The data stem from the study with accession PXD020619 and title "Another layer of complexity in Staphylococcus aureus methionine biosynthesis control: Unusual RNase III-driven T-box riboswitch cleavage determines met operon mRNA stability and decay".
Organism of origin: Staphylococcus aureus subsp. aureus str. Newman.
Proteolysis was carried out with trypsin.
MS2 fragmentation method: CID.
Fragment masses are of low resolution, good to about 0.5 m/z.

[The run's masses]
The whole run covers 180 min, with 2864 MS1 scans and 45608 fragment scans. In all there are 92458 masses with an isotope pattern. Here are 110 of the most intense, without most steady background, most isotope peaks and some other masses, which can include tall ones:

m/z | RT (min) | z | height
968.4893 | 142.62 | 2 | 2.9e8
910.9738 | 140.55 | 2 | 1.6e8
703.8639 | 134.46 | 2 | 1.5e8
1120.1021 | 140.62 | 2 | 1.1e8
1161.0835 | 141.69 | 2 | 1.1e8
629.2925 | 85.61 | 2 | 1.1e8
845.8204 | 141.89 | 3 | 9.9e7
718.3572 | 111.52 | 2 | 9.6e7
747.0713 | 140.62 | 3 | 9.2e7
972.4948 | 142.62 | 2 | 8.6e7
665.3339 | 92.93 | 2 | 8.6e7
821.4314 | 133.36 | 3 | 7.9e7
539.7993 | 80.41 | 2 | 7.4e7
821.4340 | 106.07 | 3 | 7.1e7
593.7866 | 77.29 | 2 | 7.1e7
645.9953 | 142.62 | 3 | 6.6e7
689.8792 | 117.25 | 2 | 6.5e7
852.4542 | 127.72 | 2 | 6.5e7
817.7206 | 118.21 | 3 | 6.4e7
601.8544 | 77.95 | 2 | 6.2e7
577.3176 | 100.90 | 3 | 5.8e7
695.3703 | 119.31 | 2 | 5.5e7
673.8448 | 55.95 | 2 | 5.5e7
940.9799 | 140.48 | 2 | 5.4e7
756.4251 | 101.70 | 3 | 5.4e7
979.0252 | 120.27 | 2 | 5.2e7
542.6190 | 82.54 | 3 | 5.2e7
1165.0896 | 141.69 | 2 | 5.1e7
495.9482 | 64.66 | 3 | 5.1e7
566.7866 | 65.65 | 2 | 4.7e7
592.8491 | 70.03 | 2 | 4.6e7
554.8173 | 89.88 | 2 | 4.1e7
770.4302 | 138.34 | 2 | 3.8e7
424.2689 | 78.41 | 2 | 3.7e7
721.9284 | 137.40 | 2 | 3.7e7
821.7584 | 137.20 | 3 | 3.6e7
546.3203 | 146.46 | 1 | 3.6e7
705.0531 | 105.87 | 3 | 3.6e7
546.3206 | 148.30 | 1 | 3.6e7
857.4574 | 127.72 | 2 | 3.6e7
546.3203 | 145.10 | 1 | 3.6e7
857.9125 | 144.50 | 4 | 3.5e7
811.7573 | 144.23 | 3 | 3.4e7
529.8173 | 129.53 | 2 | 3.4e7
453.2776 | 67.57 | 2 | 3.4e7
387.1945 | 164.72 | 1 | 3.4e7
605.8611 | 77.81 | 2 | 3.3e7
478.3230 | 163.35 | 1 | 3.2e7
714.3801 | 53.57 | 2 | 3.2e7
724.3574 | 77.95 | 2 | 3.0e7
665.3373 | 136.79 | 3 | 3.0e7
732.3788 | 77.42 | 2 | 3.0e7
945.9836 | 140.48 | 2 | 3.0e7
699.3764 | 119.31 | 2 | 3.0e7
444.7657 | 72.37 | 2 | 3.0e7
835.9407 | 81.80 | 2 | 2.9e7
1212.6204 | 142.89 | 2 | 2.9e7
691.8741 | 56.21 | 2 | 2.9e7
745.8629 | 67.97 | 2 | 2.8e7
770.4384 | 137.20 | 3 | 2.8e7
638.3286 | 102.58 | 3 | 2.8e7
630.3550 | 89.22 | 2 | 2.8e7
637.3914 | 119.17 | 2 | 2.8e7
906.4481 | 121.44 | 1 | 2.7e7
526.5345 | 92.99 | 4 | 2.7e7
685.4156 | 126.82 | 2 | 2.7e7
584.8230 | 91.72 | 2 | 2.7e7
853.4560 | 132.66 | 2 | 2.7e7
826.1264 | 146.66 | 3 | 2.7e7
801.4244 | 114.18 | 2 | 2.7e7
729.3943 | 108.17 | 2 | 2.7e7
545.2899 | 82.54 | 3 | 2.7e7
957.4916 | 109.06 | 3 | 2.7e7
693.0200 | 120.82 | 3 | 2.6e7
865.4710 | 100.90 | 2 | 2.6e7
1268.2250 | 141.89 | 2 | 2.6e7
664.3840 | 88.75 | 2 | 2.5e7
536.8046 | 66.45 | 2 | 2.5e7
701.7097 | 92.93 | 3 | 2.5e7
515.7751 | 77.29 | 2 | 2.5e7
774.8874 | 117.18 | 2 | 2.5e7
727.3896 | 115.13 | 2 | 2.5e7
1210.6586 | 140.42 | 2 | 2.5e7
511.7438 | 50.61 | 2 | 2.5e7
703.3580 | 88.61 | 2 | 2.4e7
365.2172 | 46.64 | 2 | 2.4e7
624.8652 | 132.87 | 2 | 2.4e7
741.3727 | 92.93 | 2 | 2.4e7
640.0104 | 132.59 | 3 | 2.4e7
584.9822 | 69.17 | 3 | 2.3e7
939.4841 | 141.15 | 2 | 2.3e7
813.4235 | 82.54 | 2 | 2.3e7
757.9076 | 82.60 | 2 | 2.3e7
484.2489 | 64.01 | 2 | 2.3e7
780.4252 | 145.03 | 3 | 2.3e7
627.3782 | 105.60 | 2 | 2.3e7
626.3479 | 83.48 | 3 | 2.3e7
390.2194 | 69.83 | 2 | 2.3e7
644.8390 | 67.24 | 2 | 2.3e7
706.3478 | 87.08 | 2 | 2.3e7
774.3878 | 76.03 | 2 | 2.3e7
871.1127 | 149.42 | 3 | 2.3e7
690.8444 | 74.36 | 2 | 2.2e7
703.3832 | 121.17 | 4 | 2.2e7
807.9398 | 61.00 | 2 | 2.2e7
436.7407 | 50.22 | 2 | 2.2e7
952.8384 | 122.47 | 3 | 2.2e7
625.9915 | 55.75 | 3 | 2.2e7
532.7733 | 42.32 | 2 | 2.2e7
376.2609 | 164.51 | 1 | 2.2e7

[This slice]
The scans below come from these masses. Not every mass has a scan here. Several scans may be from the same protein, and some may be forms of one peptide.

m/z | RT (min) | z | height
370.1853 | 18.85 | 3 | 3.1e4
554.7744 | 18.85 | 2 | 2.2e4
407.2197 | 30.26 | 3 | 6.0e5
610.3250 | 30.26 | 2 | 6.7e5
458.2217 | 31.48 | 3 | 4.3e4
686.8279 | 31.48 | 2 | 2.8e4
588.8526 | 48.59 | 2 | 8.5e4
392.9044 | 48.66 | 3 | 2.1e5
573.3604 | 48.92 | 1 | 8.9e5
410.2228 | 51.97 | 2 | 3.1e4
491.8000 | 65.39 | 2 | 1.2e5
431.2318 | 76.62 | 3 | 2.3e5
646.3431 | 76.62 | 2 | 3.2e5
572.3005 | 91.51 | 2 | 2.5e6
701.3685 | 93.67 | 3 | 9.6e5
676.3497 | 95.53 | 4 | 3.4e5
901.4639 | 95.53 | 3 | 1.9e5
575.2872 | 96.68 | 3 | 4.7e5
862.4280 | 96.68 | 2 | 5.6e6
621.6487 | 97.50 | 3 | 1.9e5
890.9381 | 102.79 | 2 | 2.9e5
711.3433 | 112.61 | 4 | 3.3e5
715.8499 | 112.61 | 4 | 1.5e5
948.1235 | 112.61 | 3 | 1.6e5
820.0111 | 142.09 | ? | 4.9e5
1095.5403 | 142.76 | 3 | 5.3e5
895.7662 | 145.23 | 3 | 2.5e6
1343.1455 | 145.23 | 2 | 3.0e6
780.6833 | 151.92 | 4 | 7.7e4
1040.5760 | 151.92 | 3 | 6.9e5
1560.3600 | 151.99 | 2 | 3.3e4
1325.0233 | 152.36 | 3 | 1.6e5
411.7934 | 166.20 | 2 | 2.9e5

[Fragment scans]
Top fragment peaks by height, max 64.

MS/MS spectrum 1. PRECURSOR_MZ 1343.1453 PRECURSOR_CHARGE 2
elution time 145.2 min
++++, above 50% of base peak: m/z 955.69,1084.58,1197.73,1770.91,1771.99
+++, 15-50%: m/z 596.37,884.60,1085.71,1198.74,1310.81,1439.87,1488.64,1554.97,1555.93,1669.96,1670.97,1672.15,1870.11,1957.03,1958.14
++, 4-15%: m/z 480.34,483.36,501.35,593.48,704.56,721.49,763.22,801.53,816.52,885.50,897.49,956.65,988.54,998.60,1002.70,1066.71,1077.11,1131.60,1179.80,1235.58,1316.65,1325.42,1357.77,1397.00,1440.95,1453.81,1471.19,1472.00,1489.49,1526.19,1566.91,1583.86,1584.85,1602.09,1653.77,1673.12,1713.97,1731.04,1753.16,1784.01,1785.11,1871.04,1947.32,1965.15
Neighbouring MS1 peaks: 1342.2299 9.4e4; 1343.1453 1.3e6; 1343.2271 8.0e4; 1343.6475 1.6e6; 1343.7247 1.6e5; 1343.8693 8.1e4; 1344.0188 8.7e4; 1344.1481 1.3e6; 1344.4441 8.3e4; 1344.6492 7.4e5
First choice: ESNGLIDSVTDDEILEAYQLMTTK, 0.99
Protein: Threonine synthase (thrC, A0A0H3KG89)
Fragment annotation:
- 480.34: y4
- 593.48: y5
- 721.49: y6
- 884.60: y7
- 955.69: y8
- 1084.58: y9
- 1197.73: y10
- 1310.81: y11
- 1439.87: y12
- 1554.97: y13
- 1669.96: y14
- 1770.91: y15
- 1870.11: y16
- 1957.03: y17
- 501.35: b5
- 816.52: b8
- 1131.60: b11
- 1488.64: b14
- 1731.04: b16
- 1965.15: b18
- 704.56: y6-NH3
- 1066.71: y9-H2O
- 1179.80: y10-H2O
- 483.36: b5-H2O
- 596.37: b6-H2O
- 897.49: b9-H2O
- 998.60: b10-H2O
- 1357.77: b13-H2O
- 1583.86: b15-H2O
- 1584.85: b15-NH3
- 1713.97: b16-NH3
- 1784.01: b17-H2O
- 988.54: a10
- 885.50: y7 isotope
- 956.65: y8 isotope
- 1085.71: y9 isotope
- 1198.74: y10 isotope
- 1440.95: y12 isotope
- 1489.49: b14 isotope
- 1555.93: y13 isotope
- 1670.97: y14 isotope
- 1771.99: y15 isotope
- 1785.11: b17-H2O isotope
- 1871.04: y16 isotope
- 1958.14: y17 isotope

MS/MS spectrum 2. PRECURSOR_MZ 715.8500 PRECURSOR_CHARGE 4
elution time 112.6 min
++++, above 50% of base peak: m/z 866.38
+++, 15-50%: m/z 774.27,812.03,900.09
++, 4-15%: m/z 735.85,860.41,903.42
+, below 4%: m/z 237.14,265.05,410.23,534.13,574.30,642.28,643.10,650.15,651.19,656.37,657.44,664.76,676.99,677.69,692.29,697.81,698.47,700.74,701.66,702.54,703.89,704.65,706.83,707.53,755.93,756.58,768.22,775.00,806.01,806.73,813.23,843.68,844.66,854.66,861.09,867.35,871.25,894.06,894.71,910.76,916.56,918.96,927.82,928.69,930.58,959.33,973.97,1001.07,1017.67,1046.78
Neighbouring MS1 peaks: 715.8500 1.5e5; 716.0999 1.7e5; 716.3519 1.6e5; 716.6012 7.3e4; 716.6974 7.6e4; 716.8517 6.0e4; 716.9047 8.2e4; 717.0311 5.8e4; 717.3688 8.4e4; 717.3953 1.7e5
First choice: YTYIDITK[Label:13C(6)15N(2)]DNDNLTDHDLQFIER[Label:13C(6)15N(4)], 0.99
Protein: Disulfide oxidoreductase (NWMN_0808, A0A0H3KBR1)
Fragment annotation:
- 642.28: y10 2+
- 755.93: y12 2+
- 927.82: y15 2+
- 735.85: y18 3+
- 774.27: y19 3+
- 866.38: y21 3+
- 900.09: y22 3+
- 812.03: y20 3+ or b20 3+

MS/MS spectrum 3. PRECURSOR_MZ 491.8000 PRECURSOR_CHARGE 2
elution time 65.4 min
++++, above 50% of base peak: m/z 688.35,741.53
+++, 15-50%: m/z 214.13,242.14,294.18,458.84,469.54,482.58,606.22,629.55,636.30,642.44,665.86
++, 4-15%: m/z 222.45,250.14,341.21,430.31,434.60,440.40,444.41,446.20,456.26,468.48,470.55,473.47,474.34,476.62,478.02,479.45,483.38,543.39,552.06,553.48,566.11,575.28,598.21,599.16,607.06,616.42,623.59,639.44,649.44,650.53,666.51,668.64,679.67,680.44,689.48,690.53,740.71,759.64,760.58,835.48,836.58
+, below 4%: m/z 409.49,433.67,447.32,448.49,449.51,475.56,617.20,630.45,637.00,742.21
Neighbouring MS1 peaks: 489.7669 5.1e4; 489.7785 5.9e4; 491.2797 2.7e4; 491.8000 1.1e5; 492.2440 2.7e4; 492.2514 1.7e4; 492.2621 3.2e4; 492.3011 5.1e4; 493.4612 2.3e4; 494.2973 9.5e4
First choice: [Carbamidomethyl]-AIVVIPEGK, 0.60; or other, 0.40
Protein: Threonine synthase (thrC, A0A0H3KG89), if the peptide is right
Fragment annotation:
- 430.31: y4
- 543.39: y5
- 642.44: y6
- 741.53: y7
- 242.14: b2
- 341.21: b3
- 440.40: b4
- 553.48: b5
- 650.53: b6
- 214.13: a2
- 482.58: parent-H2O 2+

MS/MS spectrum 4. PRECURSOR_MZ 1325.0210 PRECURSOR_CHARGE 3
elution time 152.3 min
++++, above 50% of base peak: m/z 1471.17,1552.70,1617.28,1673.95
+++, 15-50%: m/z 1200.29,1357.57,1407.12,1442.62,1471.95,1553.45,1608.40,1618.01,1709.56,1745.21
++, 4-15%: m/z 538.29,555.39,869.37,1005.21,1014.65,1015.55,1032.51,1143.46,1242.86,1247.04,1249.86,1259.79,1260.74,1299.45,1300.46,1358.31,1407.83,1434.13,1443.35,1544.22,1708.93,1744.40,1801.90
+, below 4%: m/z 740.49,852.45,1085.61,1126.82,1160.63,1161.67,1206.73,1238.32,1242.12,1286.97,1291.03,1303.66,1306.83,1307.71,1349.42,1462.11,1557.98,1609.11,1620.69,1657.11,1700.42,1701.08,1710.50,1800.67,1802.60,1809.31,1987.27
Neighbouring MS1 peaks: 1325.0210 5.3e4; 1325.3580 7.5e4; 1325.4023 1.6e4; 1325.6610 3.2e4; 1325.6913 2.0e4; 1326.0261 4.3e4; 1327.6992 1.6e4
First choice: ENIQAALEYGAVDTVIDAIDTIVTSKDDQTIDAIPVR, 0.99
Protein: Ribitol-5-phosphate cytidylyltransferase 1 (tarI1, Q99WW8) (or a close relative)
Fragment annotation:
- 555.39: y5
- 1200.29: y22 2+
- 1300.46: y24 2+
- 1407.12: y26 2+
- 1442.62: y27 2+
- 1471.17: y28 2+
- 1552.70: y29 2+
- 1617.28: y30 2+
- 1673.95: y31 2+
- 1709.56: y32 2+
- 740.49: b7
- 869.37: b8
- 1032.51: b9
- 1160.63: b11
- 1259.79: b12
- 1801.90: b34 2+
- 1608.40: y30-H2O 2+
- 1700.42: y32-H2O 2+
- 852.45: b8-NH3
- 1015.55: b9-NH3
- 1143.46: y21 2+ or b11-NH3
- 1544.22: y29-H2O 2+ or y29-NH3 2+
- 1745.21: y33 2+ or b33 2+
- 1161.67: b11 isotope

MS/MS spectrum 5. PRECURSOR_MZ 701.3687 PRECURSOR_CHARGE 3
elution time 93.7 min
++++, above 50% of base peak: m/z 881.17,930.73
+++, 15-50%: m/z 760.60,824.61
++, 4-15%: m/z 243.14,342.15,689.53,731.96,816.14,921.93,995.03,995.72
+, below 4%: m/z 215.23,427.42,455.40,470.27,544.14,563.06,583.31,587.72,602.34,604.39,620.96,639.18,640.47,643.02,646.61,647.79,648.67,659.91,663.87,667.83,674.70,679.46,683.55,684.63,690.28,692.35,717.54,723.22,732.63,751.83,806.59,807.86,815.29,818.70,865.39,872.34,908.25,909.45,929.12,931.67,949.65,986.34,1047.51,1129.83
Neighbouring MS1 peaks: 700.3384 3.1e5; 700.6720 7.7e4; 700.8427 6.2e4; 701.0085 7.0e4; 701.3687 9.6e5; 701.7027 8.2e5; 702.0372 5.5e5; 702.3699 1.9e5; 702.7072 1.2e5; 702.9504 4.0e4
First choice: IEVIQGGSDRNDTIMNIVK, 0.99
Protein: Ribitol-5-phosphate cytidylyltransferase 1 (tarI1, Q99WW8)
Fragment annotation:
- 717.54: y6
- 818.70: y7
- 602.34: y10 2+
- 731.96: y13 2+
- 760.60: y14 2+
- 824.61: y15 2+
- 881.17: y16 2+
- 930.73: y17 2+
- 620.96: y17 3+
- 995.03: y18 2+
- 243.14: b2
- 342.15: b3
- 640.47: b6
- 643.02: b12 2+
- 684.63: b13-H2O 2+

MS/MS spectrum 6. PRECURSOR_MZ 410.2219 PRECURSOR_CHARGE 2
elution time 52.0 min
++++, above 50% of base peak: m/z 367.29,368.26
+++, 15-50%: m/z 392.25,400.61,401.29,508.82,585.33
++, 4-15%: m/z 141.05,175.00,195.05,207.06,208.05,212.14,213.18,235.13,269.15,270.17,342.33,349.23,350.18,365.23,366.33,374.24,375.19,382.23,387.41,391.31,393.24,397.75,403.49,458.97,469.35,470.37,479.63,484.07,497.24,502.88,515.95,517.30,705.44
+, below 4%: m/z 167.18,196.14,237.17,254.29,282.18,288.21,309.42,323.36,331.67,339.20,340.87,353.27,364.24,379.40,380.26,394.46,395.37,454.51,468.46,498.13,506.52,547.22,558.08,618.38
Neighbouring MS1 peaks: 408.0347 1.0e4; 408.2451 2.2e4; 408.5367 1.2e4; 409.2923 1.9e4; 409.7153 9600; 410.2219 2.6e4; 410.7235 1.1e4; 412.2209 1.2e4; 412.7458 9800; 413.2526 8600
First choice: SFDPVVR, 0.85; or other, 0.15
Protein: Peptidase M20/M25/M40 family protein (NWMN_2230, A0A0H3KA43)
Fragment annotation:
- 175.00: y1
- 470.37: y4
- 585.33: y5
- 235.13: b2
- 350.18: b3
- 207.06: a2
- 401.29: parent-H2O 2+

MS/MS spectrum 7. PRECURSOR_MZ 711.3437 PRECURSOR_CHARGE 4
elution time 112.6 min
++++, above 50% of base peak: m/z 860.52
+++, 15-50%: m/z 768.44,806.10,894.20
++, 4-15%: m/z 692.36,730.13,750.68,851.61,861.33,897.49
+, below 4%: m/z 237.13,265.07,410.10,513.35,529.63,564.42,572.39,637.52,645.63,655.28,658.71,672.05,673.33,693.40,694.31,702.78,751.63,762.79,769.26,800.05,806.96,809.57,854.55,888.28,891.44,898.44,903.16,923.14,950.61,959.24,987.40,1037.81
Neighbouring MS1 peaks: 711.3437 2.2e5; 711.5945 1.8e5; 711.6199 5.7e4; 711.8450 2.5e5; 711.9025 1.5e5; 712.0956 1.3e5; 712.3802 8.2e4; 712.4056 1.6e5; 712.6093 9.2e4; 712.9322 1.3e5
First choice: YTYIDITKDNDNLTDHDLQFIER, 0.99
Protein: Disulfide oxidoreductase (NWMN_0808, A0A0H3KBR1)
Fragment annotation:
- 692.36: y5
- 750.68: y12 2+
- 923.14: y15 2+
- 768.44: y19 3+
- 806.10: y20 3+
- 860.52: y21 3+
- 693.40: y5 isotope

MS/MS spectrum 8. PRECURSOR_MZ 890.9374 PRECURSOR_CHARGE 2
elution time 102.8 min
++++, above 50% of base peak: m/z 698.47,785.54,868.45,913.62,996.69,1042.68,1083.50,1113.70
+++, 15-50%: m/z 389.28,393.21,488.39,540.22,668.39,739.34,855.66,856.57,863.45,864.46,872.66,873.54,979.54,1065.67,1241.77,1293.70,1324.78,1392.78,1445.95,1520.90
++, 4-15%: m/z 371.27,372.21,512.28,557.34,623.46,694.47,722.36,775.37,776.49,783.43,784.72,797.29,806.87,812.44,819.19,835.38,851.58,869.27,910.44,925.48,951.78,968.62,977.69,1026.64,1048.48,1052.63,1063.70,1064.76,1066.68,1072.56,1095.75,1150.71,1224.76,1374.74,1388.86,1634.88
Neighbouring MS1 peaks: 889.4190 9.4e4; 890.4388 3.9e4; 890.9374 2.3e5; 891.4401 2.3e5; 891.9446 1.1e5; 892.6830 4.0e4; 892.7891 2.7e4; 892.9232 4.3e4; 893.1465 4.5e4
First choice: [Carbamidomethyl]-MFGFQAEGASPIVQNK, 0.90
Protein: Threonine synthase (thrC, A0A0H3KG89)
Fragment annotation:
- 389.28: y3
- 488.39: y4
- 698.47: y6
- 785.54: y7
- 856.57: y8
- 913.62: y9
- 1042.68: y10
- 1113.70: y11
- 557.34: y11 2+
- 1241.77: y12
- 1388.86: y13
- 1445.95: y14
- 797.29: y15 2+
- 393.21: b3
- 540.22: b4
- 668.39: b5
- 739.34: b6
- 868.45: b7
- 925.48: b8
- 996.69: b9
- 1083.50: b10
- 1293.70: b12
- 1392.78: b13
- 1520.90: b14
- 1634.88: b15
- 371.27: y3-H2O
- 372.21: y3-NH3
- 1095.75: y11-H2O
- 1224.76: y12-NH3
- 722.36: b6-NH3
- 851.58: b7-NH3
- 979.54: b9-NH3
- 1374.74: b13-H2O
- 512.28: a4
- 869.27: b7 isotope

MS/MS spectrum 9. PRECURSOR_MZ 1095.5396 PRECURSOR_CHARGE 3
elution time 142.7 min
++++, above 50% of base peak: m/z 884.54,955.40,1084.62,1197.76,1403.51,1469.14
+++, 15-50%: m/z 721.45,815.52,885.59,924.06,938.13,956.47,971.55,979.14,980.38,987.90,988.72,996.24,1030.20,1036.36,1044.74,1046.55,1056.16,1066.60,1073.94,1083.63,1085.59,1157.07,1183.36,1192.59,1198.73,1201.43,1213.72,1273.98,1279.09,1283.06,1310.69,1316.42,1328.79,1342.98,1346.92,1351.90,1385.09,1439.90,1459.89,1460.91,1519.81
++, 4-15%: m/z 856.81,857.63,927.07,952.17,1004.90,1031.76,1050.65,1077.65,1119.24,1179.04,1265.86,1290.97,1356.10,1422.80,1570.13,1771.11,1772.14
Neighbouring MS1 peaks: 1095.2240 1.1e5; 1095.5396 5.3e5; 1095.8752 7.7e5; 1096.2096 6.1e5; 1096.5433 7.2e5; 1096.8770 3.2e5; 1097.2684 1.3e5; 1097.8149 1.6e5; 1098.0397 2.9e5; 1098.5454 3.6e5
Compared with scan 1, this peptide measures about 599.32 Da heavier. Recurring here: scan 1's y6, y7, y8, y9, y10, y11, y12 and y15.
First choice: ATNALKESN[Deamidated]GLIDSVTDDEILEAYQLMTTK, 0.70; or ATN[Deamidated]ALKESNGLIDSVTDDEILEAYQLMTTK, 0.05; or other, 0.25
Localization is not certain.
Protein: Threonine synthase (thrC, A0A0H3KG89), if the peptide is right
Fragment annotation for the first candidate:
- 721.45: y6
- 884.54: y7
- 955.40: y8
- 1084.62: y9
- 1197.76: y10
- 1310.69: y11
- 1439.90: y12
- 1771.11: y15
- 1279.09: y23 2+
- 815.52: b8
- 1213.72: b12
- 1328.79: b13
- 987.90: b19 2+
- 1044.74: b20 2+
- 1201.43: b23 2+
- 1283.06: b24 2+
- 1346.92: b25 2+
- 1403.51: b26 2+
- 1469.14: b27 2+
- 1570.13: b29 2+
- 1422.80: y12-NH3
- 1083.63: b11-NH3
- 1273.98: b24-H2O 2+
- 1459.89: b27-H2O 2+
- 979.14: y17 2+ or b19-H2O 2+
- 885.59: y7 isotope
- 956.47: y8 isotope
- 1085.59: y9 isotope
- 1198.73: y10 isotope
- 1772.14: y15 isotope

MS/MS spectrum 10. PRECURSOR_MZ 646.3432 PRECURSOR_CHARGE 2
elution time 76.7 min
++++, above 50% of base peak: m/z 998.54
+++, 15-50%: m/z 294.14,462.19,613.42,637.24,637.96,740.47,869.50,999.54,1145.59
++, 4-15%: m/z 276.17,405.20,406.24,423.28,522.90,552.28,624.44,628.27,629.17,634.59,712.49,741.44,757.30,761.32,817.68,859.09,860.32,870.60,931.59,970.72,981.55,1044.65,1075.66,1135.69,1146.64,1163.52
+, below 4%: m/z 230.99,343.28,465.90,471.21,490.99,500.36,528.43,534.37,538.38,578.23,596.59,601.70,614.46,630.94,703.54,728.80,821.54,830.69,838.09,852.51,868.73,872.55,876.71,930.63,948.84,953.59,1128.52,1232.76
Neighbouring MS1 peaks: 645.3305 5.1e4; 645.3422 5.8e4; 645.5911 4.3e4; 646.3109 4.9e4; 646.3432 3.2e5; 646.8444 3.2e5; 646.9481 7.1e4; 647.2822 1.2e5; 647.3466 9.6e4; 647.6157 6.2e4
First choice: RWQGLVEEFK, 0.99
Protein: Threonine synthase (thrC, A0A0H3KG89)
Fragment annotation:
- 294.14: y2
- 423.28: y3
- 552.28: y4
- 821.54: y7
- 1135.69: y9
- 343.28: b2
- 471.21: b3
- 528.43: b4
- 740.47: b6
- 869.50: b7
- 998.54: b8
- 1145.59: b9
- 276.17: y2-H2O
- 405.20: y3-H2O
- 534.37: y4-H2O
- 931.59: y8-H2O
- 624.44: b5-NH3
- 852.51: b7-NH3
- 981.55: b8-NH3
- 1128.52: b9-NH3
- 500.36: a4
- 613.42: a5
- 712.49: a6
- 637.24: parent-H2O 2+
- 741.44: b6 isotope
- 870.60: b7 isotope
- 999.54: b8 isotope
- 1146.64: b9 isotope

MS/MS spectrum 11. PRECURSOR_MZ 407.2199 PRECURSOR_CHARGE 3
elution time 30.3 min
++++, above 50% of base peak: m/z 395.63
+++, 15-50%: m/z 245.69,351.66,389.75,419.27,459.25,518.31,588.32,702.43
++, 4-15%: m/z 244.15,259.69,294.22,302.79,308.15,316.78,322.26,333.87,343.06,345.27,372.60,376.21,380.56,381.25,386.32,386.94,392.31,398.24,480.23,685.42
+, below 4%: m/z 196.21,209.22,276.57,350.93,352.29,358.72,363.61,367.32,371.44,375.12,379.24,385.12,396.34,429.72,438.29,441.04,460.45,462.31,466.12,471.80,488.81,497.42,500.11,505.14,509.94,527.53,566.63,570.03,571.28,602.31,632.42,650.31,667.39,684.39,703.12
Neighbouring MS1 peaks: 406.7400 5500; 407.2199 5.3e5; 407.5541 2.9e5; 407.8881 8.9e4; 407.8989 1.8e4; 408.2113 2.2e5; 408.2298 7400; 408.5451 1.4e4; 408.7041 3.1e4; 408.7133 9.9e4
First choice: AHLPVNENTPK, 0.99
Protein: Threonine synthase (thrC, A0A0H3KG89)
Fragment annotation:
- 244.15: y2
- 345.27: y3
- 459.25: y4
- 588.32: y5
- 702.43: y6
- 351.66: y6 2+
- 209.22: b2
- 322.26: b3
- 419.27: b4
- 518.31: b5
- 259.69: b5 2+
- 632.42: b6
- 316.78: b6 2+
- 381.25: b7 2+
- 488.81: b9 2+
- 294.22: a3
- 308.15: b6-NH3 2+ or b6-H2O 2+

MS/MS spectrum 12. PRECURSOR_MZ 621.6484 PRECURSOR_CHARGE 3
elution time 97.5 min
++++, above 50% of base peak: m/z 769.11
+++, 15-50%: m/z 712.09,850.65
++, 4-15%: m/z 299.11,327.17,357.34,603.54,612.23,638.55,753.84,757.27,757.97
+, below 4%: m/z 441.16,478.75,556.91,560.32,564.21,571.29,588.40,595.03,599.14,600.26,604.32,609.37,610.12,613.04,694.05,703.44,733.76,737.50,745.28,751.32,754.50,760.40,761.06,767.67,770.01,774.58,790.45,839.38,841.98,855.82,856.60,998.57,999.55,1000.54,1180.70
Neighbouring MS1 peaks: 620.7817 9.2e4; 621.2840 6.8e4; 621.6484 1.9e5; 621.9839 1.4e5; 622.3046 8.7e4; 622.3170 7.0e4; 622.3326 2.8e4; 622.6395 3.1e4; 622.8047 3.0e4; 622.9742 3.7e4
First choice: YYNFYGVGALDKDPIK, 0.99
Protein: Mannosyl-glycoprotein endo-beta-N-acetylglucosamidase (NWMN_1667, A0A0H3KH72)
Fragment annotation:
- 357.34: y3
- 600.26: y5
- 556.91: y11 2+
- 638.55: y12 2+
- 712.09: y13 2+
- 769.11: y14 2+
- 850.65: y15 2+
- 327.17: b2
- 753.84: b13 2+
- 299.11: a2

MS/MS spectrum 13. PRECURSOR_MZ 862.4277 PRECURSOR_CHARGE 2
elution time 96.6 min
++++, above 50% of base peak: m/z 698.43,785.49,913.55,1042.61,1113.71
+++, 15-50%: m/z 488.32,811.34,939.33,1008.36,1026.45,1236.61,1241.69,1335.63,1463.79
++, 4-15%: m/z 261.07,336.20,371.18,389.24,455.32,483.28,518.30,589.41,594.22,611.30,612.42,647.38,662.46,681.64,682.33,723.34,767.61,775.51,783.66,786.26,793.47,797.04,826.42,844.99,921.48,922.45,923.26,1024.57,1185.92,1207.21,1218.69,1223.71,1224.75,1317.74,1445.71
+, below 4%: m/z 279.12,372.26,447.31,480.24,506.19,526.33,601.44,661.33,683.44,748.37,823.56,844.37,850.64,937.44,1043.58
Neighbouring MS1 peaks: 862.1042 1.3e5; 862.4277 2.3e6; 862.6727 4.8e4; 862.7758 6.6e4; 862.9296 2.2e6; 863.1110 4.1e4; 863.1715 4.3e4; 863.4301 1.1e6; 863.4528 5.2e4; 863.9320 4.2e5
Against scan 8, the neutral mass is about 57.02 Da lighter. The peaks in common include scan 8's y4, y6, y7, y9, y10, y11, y12 and y15 2+. Moved by the same mass: scan 8's b3 to 336.20, b4 to 483.28, b5 to 611.30, b6 to 682.33, b7 to 811.34.
First choice: MFGFQAEGASPIVQNK, 0.99
Protein: Threonine synthase (thrC, A0A0H3KG89)
Fragment annotation:
- 389.24: y3
- 488.32: y4
- 601.44: y5
- 698.43: y6
- 785.49: y7
- 913.55: y9
- 1042.61: y10
- 1113.71: y11
- 1241.69: y12
- 797.04: y15 2+
- 279.12: b2
- 336.20: b3
- 483.28: b4
- 611.30: b5
- 682.33: b6
- 811.34: b7
- 939.33: b9
- 1026.45: b10
- 1236.61: b12
- 1335.63: b13
- 1463.79: b14
- 371.18: y3-H2O
- 1024.57: y10-H2O
- 1223.71: y12-H2O
- 1224.75: y12-NH3
- 594.22: b5-NH3
- 793.47: b7-H2O
- 921.48: b9-H2O
- 1008.36: b10-H2O
- 1218.69: b12-H2O
- 1317.74: b13-H2O
- 455.32: a4
- 1445.71: y14 or b14-H2O
- 683.44: b6 isotope
- 1043.58: y10 isotope

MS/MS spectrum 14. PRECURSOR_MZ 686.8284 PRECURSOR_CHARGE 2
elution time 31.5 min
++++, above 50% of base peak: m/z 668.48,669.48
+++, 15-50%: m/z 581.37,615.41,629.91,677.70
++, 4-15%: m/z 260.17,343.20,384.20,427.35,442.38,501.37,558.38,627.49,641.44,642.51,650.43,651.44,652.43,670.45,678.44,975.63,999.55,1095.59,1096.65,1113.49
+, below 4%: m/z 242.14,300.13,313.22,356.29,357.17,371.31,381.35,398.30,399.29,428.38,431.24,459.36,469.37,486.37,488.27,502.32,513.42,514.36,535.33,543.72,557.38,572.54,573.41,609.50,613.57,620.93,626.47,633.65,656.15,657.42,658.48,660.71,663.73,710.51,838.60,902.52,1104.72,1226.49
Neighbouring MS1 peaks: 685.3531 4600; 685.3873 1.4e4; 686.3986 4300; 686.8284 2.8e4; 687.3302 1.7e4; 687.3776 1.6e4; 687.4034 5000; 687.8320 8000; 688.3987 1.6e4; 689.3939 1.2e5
First choice: NPGEHQYATDIK, 0.99
Protein: Mannosyl-glycoprotein endo-beta-N-acetylglucosamidase (NWMN_1667, A0A0H3KH72)
Fragment annotation:
- 260.17: y2
- 710.51: y6
- 838.60: y7
- 975.63: y8
- 581.37: y10 2+
- 629.91: y11 2+
- 398.30: b4
- 535.33: b5
- 1113.49: b10
- 1226.49: b11
- 242.14: y2-H2O
- 459.36: y4-NH3
- 1095.59: b10-H2O
- 677.70: parent-H2O 2+

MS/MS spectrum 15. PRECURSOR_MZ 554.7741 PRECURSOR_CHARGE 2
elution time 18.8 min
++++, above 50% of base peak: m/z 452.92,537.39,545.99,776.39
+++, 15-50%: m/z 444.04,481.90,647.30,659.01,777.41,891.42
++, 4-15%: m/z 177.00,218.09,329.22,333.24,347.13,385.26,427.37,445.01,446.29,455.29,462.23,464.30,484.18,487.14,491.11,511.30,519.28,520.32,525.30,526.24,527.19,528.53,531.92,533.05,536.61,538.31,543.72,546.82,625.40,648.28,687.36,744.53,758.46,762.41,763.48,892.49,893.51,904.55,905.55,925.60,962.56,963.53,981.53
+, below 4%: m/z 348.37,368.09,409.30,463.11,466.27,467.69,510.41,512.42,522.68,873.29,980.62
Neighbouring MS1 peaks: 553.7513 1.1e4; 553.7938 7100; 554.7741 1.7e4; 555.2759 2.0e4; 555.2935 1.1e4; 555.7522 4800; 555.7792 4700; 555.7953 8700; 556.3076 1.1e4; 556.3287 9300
First choice: GFKEYHEAK, 0.99
Protein: Threonine synthase (thrC, A0A0H3KG89)
Fragment annotation:
- 218.09: y2
- 347.13: y3
- 484.18: y4
- 647.30: y5
- 776.39: y6
- 904.55: y7
- 452.92: y7 2+
- 333.24: b3
- 462.23: b4
- 625.40: b5
- 762.41: b6
- 891.42: b7
- 446.29: b7 2+
- 962.56: b8
- 481.90: b8 2+
- 329.22: y3-H2O
- 466.27: y4-H2O
- 758.46: y6-H2O
- 545.99: parent-H2O 2+
- 463.11: b4 isotope
- 648.28: y5 isotope
- 763.48: b6 isotope
- 777.41: y6 isotope
- 892.49: b7 isotope
- 905.55: y7 isotope
- 963.53: b8 isotope

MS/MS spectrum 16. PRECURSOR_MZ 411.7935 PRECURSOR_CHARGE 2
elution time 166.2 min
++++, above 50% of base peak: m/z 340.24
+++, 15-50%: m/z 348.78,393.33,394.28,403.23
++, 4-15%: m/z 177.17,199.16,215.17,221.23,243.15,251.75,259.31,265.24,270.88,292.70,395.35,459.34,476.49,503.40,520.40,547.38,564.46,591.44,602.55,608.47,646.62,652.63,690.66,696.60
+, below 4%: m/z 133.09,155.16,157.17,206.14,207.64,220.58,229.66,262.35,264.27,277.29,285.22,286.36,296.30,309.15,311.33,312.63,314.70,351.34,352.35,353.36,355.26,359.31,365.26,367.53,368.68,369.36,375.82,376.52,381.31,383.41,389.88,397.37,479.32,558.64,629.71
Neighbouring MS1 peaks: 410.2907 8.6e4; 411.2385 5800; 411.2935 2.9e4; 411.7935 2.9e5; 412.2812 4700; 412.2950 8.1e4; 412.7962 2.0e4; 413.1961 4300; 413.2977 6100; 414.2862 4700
First choice: no reliable match

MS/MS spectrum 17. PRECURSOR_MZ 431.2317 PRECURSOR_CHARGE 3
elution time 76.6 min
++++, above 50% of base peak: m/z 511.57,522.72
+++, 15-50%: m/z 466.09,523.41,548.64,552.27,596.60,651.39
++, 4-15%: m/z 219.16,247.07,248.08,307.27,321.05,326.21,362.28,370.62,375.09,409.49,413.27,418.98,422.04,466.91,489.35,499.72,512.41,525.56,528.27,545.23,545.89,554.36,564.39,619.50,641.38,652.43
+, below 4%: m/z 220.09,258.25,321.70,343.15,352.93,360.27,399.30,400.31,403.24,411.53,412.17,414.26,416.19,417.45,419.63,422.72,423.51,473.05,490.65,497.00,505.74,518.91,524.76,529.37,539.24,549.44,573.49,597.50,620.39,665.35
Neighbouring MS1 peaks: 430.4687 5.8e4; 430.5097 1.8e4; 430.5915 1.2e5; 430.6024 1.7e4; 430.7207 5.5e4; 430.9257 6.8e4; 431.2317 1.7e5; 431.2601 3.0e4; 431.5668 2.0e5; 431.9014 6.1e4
Same neutral mass as scan 10, in a different charge state and at about the same time. The peaks in common include scan 10's b2, b4 and y4.
First choice: RWQGLVEEFK, 0.99
Protein: Threonine synthase (thrC, A0A0H3KG89)
Fragment annotation:
- 552.27: y4
- 651.39: y5
- 343.15: b2
- 528.27: b4
- 641.38: b5
- 321.05: b5 2+
- 370.62: b6 2+
- 326.21: y5 2+ or b2-NH3
- 529.37: b4 isotope
- 652.43: y5 isotope

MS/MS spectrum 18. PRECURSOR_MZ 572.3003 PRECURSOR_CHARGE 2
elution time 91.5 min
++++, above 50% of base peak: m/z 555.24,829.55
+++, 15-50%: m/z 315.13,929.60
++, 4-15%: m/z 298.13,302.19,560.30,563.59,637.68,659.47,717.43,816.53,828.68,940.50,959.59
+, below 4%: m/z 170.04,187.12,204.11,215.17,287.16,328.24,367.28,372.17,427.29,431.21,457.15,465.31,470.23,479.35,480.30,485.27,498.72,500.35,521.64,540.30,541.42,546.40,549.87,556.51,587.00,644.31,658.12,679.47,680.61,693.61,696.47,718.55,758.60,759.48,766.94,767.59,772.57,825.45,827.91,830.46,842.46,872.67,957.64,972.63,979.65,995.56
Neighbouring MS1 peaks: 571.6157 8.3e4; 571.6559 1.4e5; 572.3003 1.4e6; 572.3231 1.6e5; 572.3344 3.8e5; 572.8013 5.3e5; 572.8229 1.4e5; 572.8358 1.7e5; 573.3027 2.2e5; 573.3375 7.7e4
First choice: WQGLVEEFK[Label:13C(6)15N(2)], 0.99
Protein: Threonine synthase (thrC, A0A0H3KG89)
Fragment annotation:
- 302.19: y2
- 431.21: y3
- 560.30: y4
- 659.47: y5
- 772.57: y6
- 829.55: y7
- 957.64: y8
- 315.13: b2
- 485.27: b4
- 842.46: b7
- 940.50: y8-NH3
- 298.13: b2-NH3
- 825.45: b7-NH3
- 972.63: b8-NH3
- 563.59: parent-H2O 2+
- 830.46: y7 isotope

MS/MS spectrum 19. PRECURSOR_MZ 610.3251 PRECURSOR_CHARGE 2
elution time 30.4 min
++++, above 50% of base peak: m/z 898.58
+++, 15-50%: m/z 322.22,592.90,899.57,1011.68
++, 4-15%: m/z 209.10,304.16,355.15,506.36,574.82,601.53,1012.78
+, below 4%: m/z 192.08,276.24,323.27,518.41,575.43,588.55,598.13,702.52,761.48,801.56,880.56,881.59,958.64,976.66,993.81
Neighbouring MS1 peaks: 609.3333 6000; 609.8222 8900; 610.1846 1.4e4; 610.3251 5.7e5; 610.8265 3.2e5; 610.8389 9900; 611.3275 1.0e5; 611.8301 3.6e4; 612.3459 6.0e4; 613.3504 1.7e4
Same neutral mass as scan 11, at another charge and at about the same time. The peaks in common include scan 11's b2, b3, b5, y5 and y6.
First choice: AHLPVNENTPK, 0.99
Protein: Threonine synthase (thrC, A0A0H3KG89)
Fragment annotation:
- 588.55: y5
- 702.52: y6
- 898.58: y8
- 1011.68: y9
- 506.36: y9 2+
- 574.82: y10 2+
- 209.10: b2
- 322.22: b3
- 518.41: b5
- 761.48: b7
- 976.66: b9
- 192.08: b2-NH3
- 304.16: b3-H2O
- 958.64: b9-H2O
- 601.53: parent-H2O 2+
- 899.57: y8 isotope
- 1012.78: y9 isotope

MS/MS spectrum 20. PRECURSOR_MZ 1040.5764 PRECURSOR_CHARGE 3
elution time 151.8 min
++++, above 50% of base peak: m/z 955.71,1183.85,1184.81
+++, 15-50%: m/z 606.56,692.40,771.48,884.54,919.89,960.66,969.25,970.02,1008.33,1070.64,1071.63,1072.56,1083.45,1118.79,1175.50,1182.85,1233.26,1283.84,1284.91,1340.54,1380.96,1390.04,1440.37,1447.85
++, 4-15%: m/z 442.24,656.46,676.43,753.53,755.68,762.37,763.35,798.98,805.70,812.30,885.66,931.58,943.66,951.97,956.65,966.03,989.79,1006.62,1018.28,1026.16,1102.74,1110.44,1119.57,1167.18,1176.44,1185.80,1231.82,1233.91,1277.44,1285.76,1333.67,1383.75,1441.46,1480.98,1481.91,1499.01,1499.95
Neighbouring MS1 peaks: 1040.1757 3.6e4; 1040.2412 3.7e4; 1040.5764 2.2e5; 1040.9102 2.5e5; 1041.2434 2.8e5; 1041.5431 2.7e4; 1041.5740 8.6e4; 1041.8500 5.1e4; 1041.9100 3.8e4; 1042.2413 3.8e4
First choice: IIK[Label:13C(6)15N(2)]ENIQAALEYGAVDTVIDAIDTIVTSK[Label:13C(6)15N(2)], 0.99
Protein: Ribitol-5-phosphate cytidylyltransferase 1 (tarI1, Q99WW8)
Fragment annotation:
- 442.24: y4
- 656.46: y6
- 771.48: y7
- 884.54: y8
- 955.71: y9
- 1070.64: y10
- 1183.85: y11
- 1383.75: y13
- 1499.01: y14
- 606.56: b5
- 989.79: b9
- 1102.74: b10
- 1231.82: b11
- 762.37: b14 2+
- 919.89: b17 2+
- 969.25: b18 2+
- 1083.45: b20 2+
- 1118.79: b21 2+
- 1175.50: b22 2+
- 885.66: y8 isotope
- 956.65: y9 isotope
- 1071.63: y10 isotope
- 1184.81: y11 isotope
- 1499.95: y14 isotope

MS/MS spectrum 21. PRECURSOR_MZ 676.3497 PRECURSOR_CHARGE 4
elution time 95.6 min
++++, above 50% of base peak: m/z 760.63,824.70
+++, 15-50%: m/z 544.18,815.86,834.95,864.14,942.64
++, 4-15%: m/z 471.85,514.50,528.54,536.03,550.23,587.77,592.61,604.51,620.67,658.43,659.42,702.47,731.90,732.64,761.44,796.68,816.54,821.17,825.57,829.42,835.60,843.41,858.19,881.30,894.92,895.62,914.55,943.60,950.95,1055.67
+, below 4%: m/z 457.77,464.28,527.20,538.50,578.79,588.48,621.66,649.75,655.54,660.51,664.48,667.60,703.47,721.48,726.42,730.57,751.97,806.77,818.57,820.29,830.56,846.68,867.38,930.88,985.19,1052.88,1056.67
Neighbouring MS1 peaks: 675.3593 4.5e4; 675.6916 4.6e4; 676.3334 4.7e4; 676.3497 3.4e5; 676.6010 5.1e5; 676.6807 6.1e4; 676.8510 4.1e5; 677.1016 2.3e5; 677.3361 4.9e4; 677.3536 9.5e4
Compared with scan 5, this peptide measures about 600.29 Da heavier. Recurring here: that scan's y7, y13 2+, y14 2+, y15 2+ and y16 2+. Shifted by that mass: scan 5's b2 to 843.41 (b7 here), b3 to 942.64 (b8 here).
First choice: ISDERIEVIQGGSDRNDTIMNIVK, 0.99
Protein: Ribitol-5-phosphate cytidylyltransferase 1 (tarI1, Q99WW8)
Fragment annotation:
- 818.57: y7
- 731.90: y13 2+
- 760.63: y14 2+
- 824.70: y15 2+
- 550.23: y15 3+
- 881.30: y16 2+
- 834.95: y22 3+
- 864.14: y23 3+
- 843.41: b7
- 942.64: b8
- 1055.67: b9
- 528.54: b9 2+
- 592.61: b10 2+
- 914.55: a8
- 943.60: b8 isotope
- 1056.67: b9 isotope

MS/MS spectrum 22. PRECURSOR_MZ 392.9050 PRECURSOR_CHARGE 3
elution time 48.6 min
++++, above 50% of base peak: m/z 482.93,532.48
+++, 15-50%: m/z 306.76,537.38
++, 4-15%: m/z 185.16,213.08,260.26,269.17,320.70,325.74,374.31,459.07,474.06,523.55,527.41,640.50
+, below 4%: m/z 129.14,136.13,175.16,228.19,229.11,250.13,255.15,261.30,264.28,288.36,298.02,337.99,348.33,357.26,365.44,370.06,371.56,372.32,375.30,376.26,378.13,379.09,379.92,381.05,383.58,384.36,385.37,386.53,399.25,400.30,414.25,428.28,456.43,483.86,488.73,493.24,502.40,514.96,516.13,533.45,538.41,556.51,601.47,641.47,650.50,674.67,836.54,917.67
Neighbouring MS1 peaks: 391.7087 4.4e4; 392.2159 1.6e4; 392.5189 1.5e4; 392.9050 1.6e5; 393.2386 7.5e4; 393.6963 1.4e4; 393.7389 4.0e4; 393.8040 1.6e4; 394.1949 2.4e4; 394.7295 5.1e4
First choice: LVKGELYNIK, 0.99
Protein: Ribitol-5-phosphate cytidylyltransferase 1 (tarI1, Q99WW8)
Fragment annotation:
- 260.26: y2
- 374.31: y3
- 537.38: y4
- 269.17: y4 2+
- 650.50: y5
- 325.74: y5 2+
- 836.54: y7
- 482.93: y8 2+
- 532.48: y9 2+
- 213.08: b2
- 527.41: b5
- 640.50: b6
- 320.70: b6 2+
- 523.55: y9-H2O 2+
- 185.16: a2
- 375.30: y3 isotope
- 538.41: y4 isotope
- 641.47: b6 isotope

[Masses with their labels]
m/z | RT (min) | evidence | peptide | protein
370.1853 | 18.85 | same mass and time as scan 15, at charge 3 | GFKEYHEAK | thrC
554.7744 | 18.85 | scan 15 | GFKEYHEAK | thrC
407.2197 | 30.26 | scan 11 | AHLPVNENTPK | thrC
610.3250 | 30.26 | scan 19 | AHLPVNENTPK | thrC
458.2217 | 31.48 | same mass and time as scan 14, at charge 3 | NPGEHQYATDIK | Mannosyl-glycoprotein endo-beta-N-acetylglucosamidase (A0A0H3KH72)
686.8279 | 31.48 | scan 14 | NPGEHQYATDIK | Mannosyl-glycoprotein endo-beta-N-acetylglucosamidase (A0A0H3KH72)
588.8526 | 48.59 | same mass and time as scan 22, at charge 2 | LVKGELYNIK | tarI1
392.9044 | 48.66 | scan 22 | LVKGELYNIK | tarI1
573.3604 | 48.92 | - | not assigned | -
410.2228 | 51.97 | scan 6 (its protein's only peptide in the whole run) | SFDPVVR | Peptidase M20/M25/M40 family protein (A0A0H3KA43) (rests on one peptide)
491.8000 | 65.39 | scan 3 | [Carbamidomethyl]-AIVVIPEGK (uncertain) | thrC, if the peptide is right
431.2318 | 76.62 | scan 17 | RWQGLVEEFK | thrC
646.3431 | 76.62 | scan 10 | RWQGLVEEFK | thrC
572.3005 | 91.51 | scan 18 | WQGLVEEFK[Label:13C(6)15N(2)] | thrC
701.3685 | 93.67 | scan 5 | IEVIQGGSDRNDTIMNIVK | tarI1
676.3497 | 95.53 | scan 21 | ISDERIEVIQGGSDRNDTIMNIVK | tarI1
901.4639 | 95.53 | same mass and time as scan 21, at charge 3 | ISDERIEVIQGGSDRNDTIMNIVK | tarI1
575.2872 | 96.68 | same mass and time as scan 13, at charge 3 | MFGFQAEGASPIVQNK | thrC
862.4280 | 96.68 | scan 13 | MFGFQAEGASPIVQNK | thrC
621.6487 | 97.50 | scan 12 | YYNFYGVGALDKDPIK | Mannosyl-glycoprotein endo-beta-N-acetylglucosamidase (A0A0H3KH72)
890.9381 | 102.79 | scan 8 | [Carbamidomethyl]-MFGFQAEGASPIVQNK | thrC
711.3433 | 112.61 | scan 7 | YTYIDITKDNDNLTDHDLQFIER | Disulfide oxidoreductase (A0A0H3KBR1)
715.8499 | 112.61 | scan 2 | YTYIDITK[Label:13C(6)15N(2)]DNDNLTDHDLQFIER[Label:13C(6)15N(4)] | Disulfide oxidoreductase (A0A0H3KBR1)
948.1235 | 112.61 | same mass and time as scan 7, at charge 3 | YTYIDITKDNDNLTDHDLQFIER | Disulfide oxidoreductase (A0A0H3KBR1)
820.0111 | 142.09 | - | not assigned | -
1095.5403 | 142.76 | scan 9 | ATNALKESN[Deamidated]GLIDSVTDDEILEAYQLMTTK (uncertain) | thrC, if the peptide is right
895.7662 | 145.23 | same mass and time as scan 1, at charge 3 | ESNGLIDSVTDDEILEAYQLMTTK | thrC
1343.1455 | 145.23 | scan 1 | ESNGLIDSVTDDEILEAYQLMTTK | thrC
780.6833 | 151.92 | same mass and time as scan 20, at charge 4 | IIK[Label:13C(6)15N(2)]ENIQAALEYGAVDTVIDAIDTIVTSK[Label:13C(6)15N(2)] | tarI1
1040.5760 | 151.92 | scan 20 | IIK[Label:13C(6)15N(2)]ENIQAALEYGAVDTVIDAIDTIVTSK[Label:13C(6)15N(2)] | tarI1
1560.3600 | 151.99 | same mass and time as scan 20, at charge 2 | IIK[Label:13C(6)15N(2)]ENIQAALEYGAVDTVIDAIDTIVTSK[Label:13C(6)15N(2)] | tarI1
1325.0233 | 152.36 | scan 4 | ENIQAALEYGAVDTVIDAIDTIVTSKDDQTIDAIPVR | tarI1 (or a close relative)
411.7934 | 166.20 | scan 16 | not assigned | -

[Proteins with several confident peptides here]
- Scans 1, 8, 10, 11, 13, 15, 17, 18 and 19: 6 peptides of Threonine synthase (thrC, A0A0H3KG89). These scans cover residues 3-23, 199-207, 214-229 and 258-281 of its 353 residues. Scans 3 and 9 may belong here too.
- Scans 4, 5, 20, 21 and 22: 5 peptides of Ribitol-5-phosphate cytidylyltransferase 1 (tarI1, Q99WW8). These scans cover residues 70-93, 121-160 and 208-217 of its 238 residues. 1 of the peptides could also come from a close relative.
- Scans 12 and 14: 2 peptides of Mannosyl-glycoprotein endo-beta-N-acetylglucosamidase (NWMN_1667, A0A0H3KH72). These scans cover residues 174-189 and 236-247 of its 284 residues.